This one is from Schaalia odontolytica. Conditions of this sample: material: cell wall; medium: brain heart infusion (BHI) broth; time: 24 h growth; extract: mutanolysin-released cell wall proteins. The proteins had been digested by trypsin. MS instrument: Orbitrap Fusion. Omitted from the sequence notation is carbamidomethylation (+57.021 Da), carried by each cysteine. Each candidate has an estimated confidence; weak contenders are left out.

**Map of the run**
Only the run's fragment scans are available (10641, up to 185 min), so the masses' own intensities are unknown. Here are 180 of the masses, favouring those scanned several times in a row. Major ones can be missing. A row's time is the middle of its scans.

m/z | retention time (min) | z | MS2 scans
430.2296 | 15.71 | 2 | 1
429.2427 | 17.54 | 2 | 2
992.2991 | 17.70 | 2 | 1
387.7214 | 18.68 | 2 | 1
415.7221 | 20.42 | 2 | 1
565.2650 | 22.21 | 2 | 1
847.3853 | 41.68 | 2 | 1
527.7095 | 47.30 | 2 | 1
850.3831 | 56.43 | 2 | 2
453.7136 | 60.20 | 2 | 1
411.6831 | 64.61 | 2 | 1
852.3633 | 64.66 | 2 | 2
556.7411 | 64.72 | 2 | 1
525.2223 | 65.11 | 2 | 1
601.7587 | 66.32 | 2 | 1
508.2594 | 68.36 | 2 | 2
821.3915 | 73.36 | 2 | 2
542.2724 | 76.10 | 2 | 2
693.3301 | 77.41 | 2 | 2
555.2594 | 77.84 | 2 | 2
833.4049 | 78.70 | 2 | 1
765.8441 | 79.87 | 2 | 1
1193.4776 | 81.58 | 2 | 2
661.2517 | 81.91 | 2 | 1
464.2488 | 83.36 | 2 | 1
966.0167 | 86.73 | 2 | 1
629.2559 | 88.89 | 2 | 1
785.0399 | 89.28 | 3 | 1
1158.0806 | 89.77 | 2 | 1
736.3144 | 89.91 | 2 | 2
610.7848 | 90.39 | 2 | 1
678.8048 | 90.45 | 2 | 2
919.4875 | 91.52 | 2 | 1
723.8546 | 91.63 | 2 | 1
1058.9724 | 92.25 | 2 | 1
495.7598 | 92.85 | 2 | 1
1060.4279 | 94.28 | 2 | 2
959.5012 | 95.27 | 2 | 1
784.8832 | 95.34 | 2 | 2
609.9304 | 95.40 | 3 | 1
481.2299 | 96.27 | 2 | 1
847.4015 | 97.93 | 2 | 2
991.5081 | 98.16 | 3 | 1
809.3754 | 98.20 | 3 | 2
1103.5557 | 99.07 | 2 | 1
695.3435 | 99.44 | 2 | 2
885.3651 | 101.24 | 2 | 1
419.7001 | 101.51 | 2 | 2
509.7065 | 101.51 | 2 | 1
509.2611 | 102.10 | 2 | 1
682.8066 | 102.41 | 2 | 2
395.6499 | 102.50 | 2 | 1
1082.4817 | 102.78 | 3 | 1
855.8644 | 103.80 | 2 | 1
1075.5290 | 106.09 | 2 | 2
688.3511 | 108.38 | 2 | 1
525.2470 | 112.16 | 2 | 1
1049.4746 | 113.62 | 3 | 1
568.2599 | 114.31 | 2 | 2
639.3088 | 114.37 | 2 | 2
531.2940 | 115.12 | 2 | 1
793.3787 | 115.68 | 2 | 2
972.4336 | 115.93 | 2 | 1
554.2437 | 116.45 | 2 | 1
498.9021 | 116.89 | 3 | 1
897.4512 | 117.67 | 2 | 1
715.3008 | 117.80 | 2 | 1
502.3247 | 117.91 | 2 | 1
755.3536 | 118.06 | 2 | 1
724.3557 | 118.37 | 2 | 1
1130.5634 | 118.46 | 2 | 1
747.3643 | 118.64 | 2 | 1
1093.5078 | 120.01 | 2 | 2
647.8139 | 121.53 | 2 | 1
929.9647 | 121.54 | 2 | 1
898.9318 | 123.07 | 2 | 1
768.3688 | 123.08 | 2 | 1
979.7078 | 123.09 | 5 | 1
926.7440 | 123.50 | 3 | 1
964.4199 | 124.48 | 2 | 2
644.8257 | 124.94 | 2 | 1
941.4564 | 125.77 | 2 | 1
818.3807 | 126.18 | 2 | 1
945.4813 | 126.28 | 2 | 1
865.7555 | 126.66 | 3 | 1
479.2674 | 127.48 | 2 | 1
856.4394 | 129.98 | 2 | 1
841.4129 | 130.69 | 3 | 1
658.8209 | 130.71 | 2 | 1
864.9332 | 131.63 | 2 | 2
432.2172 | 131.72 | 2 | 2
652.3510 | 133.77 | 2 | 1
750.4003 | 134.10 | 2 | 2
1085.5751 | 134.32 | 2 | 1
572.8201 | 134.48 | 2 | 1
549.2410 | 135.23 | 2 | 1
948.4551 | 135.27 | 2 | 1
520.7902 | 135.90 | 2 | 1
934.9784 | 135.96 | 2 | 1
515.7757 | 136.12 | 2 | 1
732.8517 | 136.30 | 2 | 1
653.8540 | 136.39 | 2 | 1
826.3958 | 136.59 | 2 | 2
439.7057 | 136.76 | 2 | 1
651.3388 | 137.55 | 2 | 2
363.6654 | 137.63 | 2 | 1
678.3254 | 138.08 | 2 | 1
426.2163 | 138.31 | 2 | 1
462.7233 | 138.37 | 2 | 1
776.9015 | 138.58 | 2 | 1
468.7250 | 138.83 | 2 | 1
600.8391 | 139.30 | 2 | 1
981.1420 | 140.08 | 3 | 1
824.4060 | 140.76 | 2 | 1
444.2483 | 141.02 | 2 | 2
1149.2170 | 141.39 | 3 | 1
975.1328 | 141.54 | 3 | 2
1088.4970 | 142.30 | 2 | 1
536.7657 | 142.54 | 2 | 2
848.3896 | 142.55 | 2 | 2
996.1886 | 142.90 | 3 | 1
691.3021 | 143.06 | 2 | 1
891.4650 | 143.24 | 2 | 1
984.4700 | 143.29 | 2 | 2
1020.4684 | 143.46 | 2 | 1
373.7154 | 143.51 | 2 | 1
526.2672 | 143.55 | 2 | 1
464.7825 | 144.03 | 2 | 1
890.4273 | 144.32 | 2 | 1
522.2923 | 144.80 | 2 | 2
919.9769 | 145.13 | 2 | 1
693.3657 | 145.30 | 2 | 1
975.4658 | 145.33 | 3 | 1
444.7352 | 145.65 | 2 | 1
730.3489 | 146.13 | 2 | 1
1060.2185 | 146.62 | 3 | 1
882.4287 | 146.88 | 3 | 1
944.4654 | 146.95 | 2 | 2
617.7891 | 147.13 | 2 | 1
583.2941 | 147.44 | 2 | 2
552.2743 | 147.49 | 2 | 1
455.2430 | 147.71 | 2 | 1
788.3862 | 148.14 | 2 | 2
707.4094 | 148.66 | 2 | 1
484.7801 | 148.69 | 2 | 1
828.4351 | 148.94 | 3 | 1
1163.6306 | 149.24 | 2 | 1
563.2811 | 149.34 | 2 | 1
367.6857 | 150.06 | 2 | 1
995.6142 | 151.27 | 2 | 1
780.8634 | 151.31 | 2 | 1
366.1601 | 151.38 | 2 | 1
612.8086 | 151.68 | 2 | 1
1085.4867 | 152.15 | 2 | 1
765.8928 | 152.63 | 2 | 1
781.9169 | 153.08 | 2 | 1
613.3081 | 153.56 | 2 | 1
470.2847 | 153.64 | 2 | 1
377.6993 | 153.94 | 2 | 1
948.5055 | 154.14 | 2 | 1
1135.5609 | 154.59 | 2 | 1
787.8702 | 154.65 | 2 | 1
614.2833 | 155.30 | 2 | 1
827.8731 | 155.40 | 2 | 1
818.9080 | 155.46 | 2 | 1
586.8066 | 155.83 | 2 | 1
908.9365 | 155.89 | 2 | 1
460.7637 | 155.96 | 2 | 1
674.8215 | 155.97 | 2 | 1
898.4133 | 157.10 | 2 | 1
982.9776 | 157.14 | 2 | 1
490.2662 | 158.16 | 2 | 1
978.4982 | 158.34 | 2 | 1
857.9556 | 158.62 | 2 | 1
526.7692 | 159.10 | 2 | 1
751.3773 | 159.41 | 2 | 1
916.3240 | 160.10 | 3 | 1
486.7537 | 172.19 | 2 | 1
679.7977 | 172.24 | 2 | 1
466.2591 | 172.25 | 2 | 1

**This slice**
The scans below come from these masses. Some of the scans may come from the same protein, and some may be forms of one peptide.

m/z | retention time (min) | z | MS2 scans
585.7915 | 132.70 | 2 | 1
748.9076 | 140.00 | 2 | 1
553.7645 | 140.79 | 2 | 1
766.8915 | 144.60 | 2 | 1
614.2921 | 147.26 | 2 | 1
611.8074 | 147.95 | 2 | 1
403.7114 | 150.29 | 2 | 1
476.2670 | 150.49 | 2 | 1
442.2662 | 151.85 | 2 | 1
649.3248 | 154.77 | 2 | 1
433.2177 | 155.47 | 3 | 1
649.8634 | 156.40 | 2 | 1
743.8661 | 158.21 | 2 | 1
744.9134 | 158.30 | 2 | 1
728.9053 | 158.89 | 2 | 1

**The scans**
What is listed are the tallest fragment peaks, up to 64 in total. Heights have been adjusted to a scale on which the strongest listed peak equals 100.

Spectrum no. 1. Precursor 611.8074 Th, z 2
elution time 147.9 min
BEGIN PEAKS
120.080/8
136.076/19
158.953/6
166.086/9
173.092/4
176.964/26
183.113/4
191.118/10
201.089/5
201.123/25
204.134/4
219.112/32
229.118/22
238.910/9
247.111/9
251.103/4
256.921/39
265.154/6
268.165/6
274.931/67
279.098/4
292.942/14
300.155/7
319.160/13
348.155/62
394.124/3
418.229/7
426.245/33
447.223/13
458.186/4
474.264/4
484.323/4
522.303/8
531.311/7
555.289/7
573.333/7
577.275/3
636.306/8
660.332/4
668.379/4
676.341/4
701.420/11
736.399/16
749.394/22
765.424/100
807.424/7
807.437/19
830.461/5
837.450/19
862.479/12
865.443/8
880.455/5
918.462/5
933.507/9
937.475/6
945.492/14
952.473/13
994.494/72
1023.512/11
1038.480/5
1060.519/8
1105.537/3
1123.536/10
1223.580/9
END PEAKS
Candidates:
* VEGGDPLEPGPR, probability 0.99
From: DNA topoisomerase (ATP-hydrolyzing) (FOC40_05380, A0A857A6E8)
Fragment ions: y7 765.424; y10 994.494; y4 426.245; a2 201.123; b2 229.118; y11 1123.536; y5 555.289; y9 937.475; y8 880.455; b5 458.186; y6 668.379

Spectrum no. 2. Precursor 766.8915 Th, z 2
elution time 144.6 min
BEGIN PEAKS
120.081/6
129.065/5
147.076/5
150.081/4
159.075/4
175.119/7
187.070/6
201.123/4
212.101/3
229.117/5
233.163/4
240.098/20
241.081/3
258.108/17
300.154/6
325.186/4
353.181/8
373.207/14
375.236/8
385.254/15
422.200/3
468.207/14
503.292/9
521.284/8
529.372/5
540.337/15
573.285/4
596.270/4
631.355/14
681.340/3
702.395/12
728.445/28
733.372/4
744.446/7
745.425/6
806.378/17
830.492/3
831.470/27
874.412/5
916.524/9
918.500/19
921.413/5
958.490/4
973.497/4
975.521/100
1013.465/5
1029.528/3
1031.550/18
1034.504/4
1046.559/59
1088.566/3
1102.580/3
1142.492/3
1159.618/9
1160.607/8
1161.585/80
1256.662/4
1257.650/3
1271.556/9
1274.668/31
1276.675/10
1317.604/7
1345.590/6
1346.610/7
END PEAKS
Candidates:
* EQLDAGSSLQQSLR selected as M+1, probability 0.99
From: Glycosyl transferase family 2 (APY09_05550, A0A0V8RT74)
Fragment ions: y9 975.521; y11 1161.585; y10 1046.559; y12 1274.668; y7 831.470; b2-H2O 240.098; y8 918.500; b2 258.108; b4-H2O 468.207; y5 631.355; y4 503.292; y3 375.236; b3-H2O 353.181; y1 175.119; internal DA 187.070; internal LDA 300.154; internal LD 229.117; internal AG 129.065; b6-H2O 596.270; internal DA-CO 159.075; y12-H2O 1256.662; internal SL 201.123; y9-NH3 958.490; b2-NH3 241.081; y12-NH3 1257.650; y10-NH3 1029.528

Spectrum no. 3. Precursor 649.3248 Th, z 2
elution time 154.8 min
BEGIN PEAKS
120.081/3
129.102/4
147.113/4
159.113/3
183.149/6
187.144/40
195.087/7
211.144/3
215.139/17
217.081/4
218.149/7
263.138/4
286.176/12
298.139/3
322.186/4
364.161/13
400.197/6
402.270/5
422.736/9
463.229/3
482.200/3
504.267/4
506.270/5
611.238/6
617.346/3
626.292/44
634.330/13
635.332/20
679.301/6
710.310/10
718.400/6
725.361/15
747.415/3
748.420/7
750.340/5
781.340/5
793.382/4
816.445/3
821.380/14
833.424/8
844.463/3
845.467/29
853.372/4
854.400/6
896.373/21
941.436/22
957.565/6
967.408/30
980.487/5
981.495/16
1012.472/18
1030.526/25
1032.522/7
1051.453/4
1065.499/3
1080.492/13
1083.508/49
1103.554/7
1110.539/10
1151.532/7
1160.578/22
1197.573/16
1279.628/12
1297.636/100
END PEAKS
Candidates:
* HGATDEVADAIAK, probability 0.99
From: Protoporphyrinogen oxidase (NCTC9935_00559, A0A2X0TYM2)
Fragment ions: parent 1297.636; b10 967.408; y12 1160.578; b9 896.373; b11 1080.492; b7 710.310; y11 1103.554; y2 218.149; b12 1151.532; b2 195.087; y10 1032.522; b6 611.238; b8 781.340; y4 402.270; y1 147.113; y1-H2O 129.102; y8 816.445; b5 482.200

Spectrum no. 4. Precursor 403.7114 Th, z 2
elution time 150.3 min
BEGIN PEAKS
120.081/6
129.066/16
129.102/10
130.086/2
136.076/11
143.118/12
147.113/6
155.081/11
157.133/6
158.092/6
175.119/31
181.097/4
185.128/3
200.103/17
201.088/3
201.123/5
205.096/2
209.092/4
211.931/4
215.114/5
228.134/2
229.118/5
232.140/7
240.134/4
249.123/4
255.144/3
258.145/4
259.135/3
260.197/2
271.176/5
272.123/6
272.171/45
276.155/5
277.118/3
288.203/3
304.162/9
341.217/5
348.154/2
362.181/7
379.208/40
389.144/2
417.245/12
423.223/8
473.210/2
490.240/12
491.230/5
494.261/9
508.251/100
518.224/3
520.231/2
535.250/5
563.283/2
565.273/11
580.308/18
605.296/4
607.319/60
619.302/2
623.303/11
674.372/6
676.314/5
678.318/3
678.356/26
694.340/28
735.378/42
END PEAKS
Candidates:
* AGAVEFGR, probability 0.99
From: Large ribosomal subunit protein bL27 (rpmA, A0A0V8RR43)
Fragment ions: y4 508.251; y5 607.319; y7 735.378; y3 379.208; y1 175.119; y6 678.356; b3 200.103; b2 129.066; y4-H2O 490.240; y5^2+ 304.162; y3-NH3 362.181; y2 232.140; y1-NH3 158.092; imm. F 120.081; internal VE 229.118; internal VE-CO 201.123; y2-NH3 215.114; internal EF-CO 249.123; internal EF 277.118; internal GAV 228.134; internal FG 205.096

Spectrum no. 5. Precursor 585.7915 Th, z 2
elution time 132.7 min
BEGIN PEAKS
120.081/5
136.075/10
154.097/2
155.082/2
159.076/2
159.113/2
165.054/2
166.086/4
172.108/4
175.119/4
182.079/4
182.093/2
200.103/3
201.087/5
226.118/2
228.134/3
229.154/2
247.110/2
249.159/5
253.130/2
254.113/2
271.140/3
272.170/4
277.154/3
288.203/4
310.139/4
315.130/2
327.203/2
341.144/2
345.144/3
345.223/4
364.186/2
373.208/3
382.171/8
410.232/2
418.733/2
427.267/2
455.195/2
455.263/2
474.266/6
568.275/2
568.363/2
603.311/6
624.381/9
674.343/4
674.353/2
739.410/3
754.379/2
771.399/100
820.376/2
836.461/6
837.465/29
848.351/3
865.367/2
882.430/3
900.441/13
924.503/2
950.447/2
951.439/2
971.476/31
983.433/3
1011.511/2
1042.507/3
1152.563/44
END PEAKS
Candidates:
* QAAEPAEGELR, probability 0.99
From: Response regulator (APY09_00215, A0A0V8RXR4)
Fragment ions: y7 771.399; y9 971.476; y8 900.441; b4-H2O 382.171; y4 474.266; y5 603.311; internal AE 201.087; y2 288.203; y1 175.119; y6 674.343; a2 172.108; b2 200.103; y10 1042.507; b3 271.140; y8-H2O 882.430; b3-H2O 253.130; b3-NH3 254.113; b9-H2O 865.367; b2-H2O 182.093; b6 568.275; y7-NH3 754.379

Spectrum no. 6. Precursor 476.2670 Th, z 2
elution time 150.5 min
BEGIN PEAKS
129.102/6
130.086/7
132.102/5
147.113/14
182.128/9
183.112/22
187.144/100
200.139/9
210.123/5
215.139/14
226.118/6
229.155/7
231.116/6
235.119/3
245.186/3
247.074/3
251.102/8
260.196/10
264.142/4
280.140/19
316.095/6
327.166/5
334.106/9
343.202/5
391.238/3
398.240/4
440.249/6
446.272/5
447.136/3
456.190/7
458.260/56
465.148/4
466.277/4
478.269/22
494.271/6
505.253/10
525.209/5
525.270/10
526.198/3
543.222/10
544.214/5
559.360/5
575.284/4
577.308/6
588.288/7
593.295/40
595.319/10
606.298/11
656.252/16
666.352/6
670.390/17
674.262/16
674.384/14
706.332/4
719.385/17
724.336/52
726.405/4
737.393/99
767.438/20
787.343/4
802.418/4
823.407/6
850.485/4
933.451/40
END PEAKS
Candidates:
* TIAAHPGATL, probability 0.99
From: Inositol 2-dehydrogenase (APY09_05395, A0A0V8RS90)
Fragment ions: a2 187.144; y8 737.393; y5 458.260; internal AAH 280.140; b8 719.385; b2 215.139; y6 595.319; y6-H2O 577.308; y7 666.352; internal PGA 226.118; y5-H2O 440.249; b5 494.271; internal PGAT 327.166; y1 132.102; a5 466.277; b9-H2O 802.418; y9 850.485

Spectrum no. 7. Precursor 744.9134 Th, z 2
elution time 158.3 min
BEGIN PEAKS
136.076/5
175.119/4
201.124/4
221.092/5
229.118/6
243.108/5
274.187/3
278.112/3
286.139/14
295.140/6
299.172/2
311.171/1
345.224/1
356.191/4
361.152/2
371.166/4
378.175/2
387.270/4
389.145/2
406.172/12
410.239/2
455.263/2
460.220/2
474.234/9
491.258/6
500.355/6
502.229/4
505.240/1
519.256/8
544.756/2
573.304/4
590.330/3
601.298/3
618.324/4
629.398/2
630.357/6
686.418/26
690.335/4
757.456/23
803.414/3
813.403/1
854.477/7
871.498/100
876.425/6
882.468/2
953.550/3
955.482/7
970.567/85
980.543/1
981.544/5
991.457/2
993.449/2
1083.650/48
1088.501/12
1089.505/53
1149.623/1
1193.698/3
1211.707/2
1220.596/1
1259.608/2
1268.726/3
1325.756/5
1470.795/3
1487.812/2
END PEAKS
Candidates:
* YGGQLVNAGEILVR, probability 0.85
* YGGQLVNAGEIIVR, probability 0.10
From: Large ribosomal subunit protein bL27 (rpmA, A0A0V8RR43)
Fragment ions, taking the likeliest candidate: y8 871.498; y9 970.567; y10 1083.650; y6 686.418; y7 757.456; b4 406.172; b5 519.256; y8-NH3 854.477; a5 491.258; y4 500.355; internal GGQ 243.108; b2 221.092; imm. Y 136.076; y13 1325.756; y1 175.119; b5-NH3 502.229; internal GGQL 356.191; y3 387.270; b6 618.324; y12 1268.726; b3 278.112; a6 590.330; y11-H2O 1193.698; b6-NH3 601.298; y2 274.187; a4 378.175; internal QLVN 455.263; internal GQL 299.172; y11 1211.707; b4-NH3 389.145; y5 629.398

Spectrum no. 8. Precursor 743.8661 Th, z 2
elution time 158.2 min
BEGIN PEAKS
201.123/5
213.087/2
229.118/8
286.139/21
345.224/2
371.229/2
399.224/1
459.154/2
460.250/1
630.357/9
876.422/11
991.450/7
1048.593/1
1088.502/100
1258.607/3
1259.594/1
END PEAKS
Candidates:
* DLGLPDMDGLDVAR, probability 0.99
From: Response regulator (APY09_00215, A0A0V8RXR4)
Fragment ions: y10 1088.502; b3 286.139; y8 876.422; y6 630.357; b2 229.118; y9 991.450; a2 201.123; y12 1258.607; y3 345.224; a4 371.229; internal PD 213.087; internal PDMD 459.154; b4 399.224; y4 460.250

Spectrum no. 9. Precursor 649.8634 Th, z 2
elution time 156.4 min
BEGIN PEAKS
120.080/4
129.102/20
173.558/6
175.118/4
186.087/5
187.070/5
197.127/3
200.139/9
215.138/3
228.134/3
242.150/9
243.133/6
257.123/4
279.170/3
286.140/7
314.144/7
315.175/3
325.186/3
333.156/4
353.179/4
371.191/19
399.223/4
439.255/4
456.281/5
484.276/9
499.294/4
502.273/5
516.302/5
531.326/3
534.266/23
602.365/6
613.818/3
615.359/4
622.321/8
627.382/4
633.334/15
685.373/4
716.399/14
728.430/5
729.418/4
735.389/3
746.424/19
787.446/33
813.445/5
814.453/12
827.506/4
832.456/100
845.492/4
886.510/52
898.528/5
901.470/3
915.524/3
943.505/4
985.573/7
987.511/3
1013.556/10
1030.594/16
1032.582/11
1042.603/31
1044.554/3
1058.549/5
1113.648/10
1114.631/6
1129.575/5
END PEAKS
Candidates:
* NAAGVVATIVNNR, probability 0.99
From: Inositol 2-dehydrogenase (APY09_05395, A0A0V8RS90)
Fragment ions: y8 886.510; y7 787.446; y10 1042.603; y6 716.399; y11 1113.648; b4 314.144; y9 985.573; b2 186.087; y4 502.273; y1 175.118; y5 615.359; b3 257.123; internal AGV 228.134

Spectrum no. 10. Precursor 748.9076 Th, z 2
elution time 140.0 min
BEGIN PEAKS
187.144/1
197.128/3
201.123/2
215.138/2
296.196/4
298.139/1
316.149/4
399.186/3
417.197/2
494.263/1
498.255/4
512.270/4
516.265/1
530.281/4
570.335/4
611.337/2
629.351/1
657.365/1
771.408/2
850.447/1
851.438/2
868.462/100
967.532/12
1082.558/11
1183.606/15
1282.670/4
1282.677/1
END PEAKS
Candidates:
* ITVTDVPNSPGVAAR, probability 0.99
From: Aspartokinase (lysC, A0A2X0U2K4)
Fragment ions: y9 868.462; y12 1183.606; y10 967.532; y11 1082.558; internal VTD 316.149; b5-H2O 512.270; b5 530.281; y6 570.335; b3-H2O 296.196; b2-H2O 197.128; y9-NH3 851.438; b2 215.138; y8 771.408; b6-H2O 611.337; internal TVTD 417.197; internal TV 201.123; y7 657.365; a2 187.144; y13 1282.677; y9-H2O 850.447; internal VTD-H2O 298.139; b6 629.351

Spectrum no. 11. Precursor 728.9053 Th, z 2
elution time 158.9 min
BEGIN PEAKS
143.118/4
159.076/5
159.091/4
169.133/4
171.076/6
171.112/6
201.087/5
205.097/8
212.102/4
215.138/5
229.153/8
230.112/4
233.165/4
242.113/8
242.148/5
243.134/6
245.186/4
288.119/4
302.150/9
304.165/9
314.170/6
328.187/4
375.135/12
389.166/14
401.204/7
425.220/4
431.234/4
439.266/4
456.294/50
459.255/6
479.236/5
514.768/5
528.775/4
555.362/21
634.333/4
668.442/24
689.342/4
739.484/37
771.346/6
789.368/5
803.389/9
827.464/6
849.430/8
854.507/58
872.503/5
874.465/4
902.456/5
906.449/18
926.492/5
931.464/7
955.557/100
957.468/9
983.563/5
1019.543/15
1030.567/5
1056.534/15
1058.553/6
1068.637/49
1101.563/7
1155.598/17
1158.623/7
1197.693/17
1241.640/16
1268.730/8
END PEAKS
Candidates:
* TSAELTDALVPALR, probability 0.99
From: Glycosyl transferase family 1 (APY09_05465, A0A0V8RS33)
Fragment ions: y9 955.557; y8 854.507; y4 456.294; y10 1068.637; y7 739.484; y6 668.442; y5 555.362; y11 1197.693; b4 389.166; b3-H2O 242.113; y12 1268.730; internal SAEL 401.204; internal EL 243.134; internal AEL 314.170; b8-H2O 771.346; b2-H2O 171.076; b9 902.456; b8 789.368; internal SA 159.076; internal LT 215.138; internal AE 201.087; y4-NH3 439.266; internal SAE 288.119

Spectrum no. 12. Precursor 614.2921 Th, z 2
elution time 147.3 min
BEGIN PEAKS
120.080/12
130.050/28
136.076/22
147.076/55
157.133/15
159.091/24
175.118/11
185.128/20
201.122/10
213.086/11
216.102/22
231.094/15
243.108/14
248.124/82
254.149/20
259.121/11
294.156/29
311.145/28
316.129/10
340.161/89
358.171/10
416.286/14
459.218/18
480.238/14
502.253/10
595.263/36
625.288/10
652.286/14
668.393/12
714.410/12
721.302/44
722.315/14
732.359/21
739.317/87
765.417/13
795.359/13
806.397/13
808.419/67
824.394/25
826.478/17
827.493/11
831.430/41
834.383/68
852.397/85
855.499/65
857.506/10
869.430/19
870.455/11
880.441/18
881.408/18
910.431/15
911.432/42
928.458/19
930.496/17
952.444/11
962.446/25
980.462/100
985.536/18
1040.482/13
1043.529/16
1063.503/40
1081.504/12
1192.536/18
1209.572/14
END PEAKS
Candidates:
* VGHWDGSLQTQ, probability 0.99
From: Glycosyl transferase family 2 (APY09_05550, A0A0V8RT74)
Fragment ions: b9 980.462; b7 739.317; b8 852.397; y2 248.124; b8-H2O 834.383; y1 147.076; b7-H2O 721.302; b10-H2O 1063.503; b5 595.263; b3 294.156; y1-NH3 130.050; b9-H2O 962.446; imm. W 159.091; y2-NH3 231.094; b6 652.286; b4 480.238; b10 1081.504; internal SL 201.122; y3-H2O 358.171

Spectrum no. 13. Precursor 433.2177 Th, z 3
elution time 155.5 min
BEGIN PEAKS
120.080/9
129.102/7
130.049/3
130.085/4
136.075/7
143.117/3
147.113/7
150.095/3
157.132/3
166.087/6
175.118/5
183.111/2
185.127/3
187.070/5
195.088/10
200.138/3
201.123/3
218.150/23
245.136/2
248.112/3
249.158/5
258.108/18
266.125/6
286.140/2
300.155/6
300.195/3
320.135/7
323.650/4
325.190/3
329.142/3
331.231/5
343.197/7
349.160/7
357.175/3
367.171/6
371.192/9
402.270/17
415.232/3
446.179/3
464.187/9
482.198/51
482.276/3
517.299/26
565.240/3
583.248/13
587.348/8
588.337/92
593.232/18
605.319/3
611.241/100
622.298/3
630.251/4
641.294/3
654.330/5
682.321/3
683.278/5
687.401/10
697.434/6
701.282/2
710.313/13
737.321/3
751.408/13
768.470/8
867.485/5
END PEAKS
Same neutral mass as scan 3, in a different charge state. Shared peaks include that scan's b2, b5, b6, b7, y1, y2 and y4.
Candidates:
* HGATDEVADAIAK, probability 0.99
From: Protoporphyrinogen oxidase (NCTC9935_00559, A0A2X0TYM2)
Fragment ions: b6 611.241; y6 588.337; b5 482.198; y5 517.299; y2 218.150; b6-H2O 593.232; internal ADA 258.108; y4 402.270; b7 710.313; a6 583.248; y7 687.401; b2 195.088; b5-H2O 464.187; internal ADAI 371.192; y1-H2O 129.102; y1 147.113; b4-H2O 349.160; internal EVA 300.155; b3 266.125; b4 367.171; y3 331.231; internal AD 187.070; y1-NH3 130.085; b3-H2O 248.112; internal AI 185.127; y2-H2O 200.138; internal VADA 357.175; internal AI-CO 157.132; y2-NH3 201.123; internal VAD 286.140

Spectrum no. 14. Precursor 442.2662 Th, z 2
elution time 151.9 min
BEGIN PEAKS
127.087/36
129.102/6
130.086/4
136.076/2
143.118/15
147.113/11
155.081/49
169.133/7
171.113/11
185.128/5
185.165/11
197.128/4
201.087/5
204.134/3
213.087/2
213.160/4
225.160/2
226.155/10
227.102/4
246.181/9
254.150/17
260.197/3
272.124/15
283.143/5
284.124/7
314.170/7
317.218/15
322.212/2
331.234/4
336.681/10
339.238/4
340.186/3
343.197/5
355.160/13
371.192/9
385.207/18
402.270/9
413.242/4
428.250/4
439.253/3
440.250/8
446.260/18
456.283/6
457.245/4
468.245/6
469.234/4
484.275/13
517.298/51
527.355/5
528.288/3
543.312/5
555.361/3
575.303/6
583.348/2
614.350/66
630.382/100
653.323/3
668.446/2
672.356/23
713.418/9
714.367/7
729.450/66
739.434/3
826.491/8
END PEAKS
Candidates:
* GLVPDAALK, probability 0.99
From: Aspartokinase (lysC, A0A2X0U2K4)
Fragment ions: y6 614.350; y5 517.298; a2 143.118; internal PDAA 355.160; b2 171.113; y1 147.113; internal DAAL 371.192; y4 402.270; y7 713.418; internal PDA 284.124; internal PDAAL 468.245; y1-H2O 129.102; y1-NH3 130.086; y3 331.234; y2 260.197

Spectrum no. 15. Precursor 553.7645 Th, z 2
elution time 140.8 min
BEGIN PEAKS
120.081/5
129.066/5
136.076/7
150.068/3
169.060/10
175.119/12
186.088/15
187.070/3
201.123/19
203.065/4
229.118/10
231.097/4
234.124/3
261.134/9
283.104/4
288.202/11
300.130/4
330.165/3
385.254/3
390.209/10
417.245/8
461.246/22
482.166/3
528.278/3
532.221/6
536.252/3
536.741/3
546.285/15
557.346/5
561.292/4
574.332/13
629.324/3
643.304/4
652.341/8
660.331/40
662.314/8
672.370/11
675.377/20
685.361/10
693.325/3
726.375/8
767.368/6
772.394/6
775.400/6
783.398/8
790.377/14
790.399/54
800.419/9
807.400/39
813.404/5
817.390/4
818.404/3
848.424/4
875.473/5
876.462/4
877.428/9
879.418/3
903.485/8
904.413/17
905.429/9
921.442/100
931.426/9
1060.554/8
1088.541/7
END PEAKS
Candidates:
* GQNFNEEIR, probability 0.99
From: Inositol 2-dehydrogenase (APY09_05395, A0A0V8RS90)
Fragment ions: y7 921.442; y5 660.331; y6 807.400; y7-NH3 904.413; b2 186.088; y4 546.285; y6-NH3 790.377; y1 175.119; y2 288.202; b2-NH3 169.060; y3 417.245; imm. F 120.081; y5-NH3 643.304; b3 300.130; b3-NH3 283.104; y4-H2O 528.278

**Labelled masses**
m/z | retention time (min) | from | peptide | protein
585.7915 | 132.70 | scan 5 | QAAEPAEGELR | Response regulator (A0A0V8RXR4)
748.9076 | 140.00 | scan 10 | ITVTDVPNSPGVAAR | lysC
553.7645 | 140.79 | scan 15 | GQNFNEEIR | Inositol 2-dehydrogenase (A0A0V8RS90)
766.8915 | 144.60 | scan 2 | EQLDAGSSLQQSLR selected as M+1 | Glycosyl transferase family 2 (A0A0V8RT74)
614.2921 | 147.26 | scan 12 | VGHWDGSLQTQ | Glycosyl transferase family 2 (A0A0V8RT74)
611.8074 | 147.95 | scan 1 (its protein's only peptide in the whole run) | VEGGDPLEPGPR | DNA topoisomerase (ATP-hydrolyzing) (A0A857A6E8) (rests on one peptide)
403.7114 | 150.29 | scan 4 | AGAVEFGR | rpmA
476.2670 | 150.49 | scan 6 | TIAAHPGATL | Inositol 2-dehydrogenase (A0A0V8RS90)
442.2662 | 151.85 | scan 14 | GLVPDAALK | lysC
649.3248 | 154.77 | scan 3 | HGATDEVADAIAK | Protoporphyrinogen oxidase (A0A2X0TYM2)
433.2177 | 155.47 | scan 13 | HGATDEVADAIAK | Protoporphyrinogen oxidase (A0A2X0TYM2)
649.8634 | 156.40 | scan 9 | NAAGVVATIVNNR | Inositol 2-dehydrogenase (A0A0V8RS90)
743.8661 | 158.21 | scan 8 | DLGLPDMDGLDVAR | Response regulator (A0A0V8RXR4)
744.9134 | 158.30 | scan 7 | YGGQLVNAGEILVR | rpmA
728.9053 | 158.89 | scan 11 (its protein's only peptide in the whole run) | TSAELTDALVPALR | Glycosyl transferase family 1 (A0A0V8RS33) (rests on one peptide)

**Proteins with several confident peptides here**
- Scans 2 and 12: 2 peptides of Glycosyl transferase family 2 (APY09_05550, A0A0V8RT74). These scans cover residues 161-171 and 302-315 of its 331 residues.
- Scans 4 and 7: 2 peptides of Large ribosomal subunit protein bL27 (rpmA, A0A0V8RR43). These scans cover residues 26-39 and 64-71 of its 85 residues.
- Scans 5 and 8: 2 peptides of Response regulator (APY09_00215, A0A0V8RXR4). These scans cover residues 50-63 and 118-128 of its 225 residues.
- Scans 6, 9 and 15: 3 peptides of Inositol 2-dehydrogenase (APY09_05395, A0A0V8RS90). These scans cover residues 19-28, 193-201 and 215-227 of its 329 residues.
- Scans 10 and 14: 2 peptides of Aspartokinase (lysC, A0A2X0U2K4). These scans cover residues 251-259 and 283-297 of its 438 residues.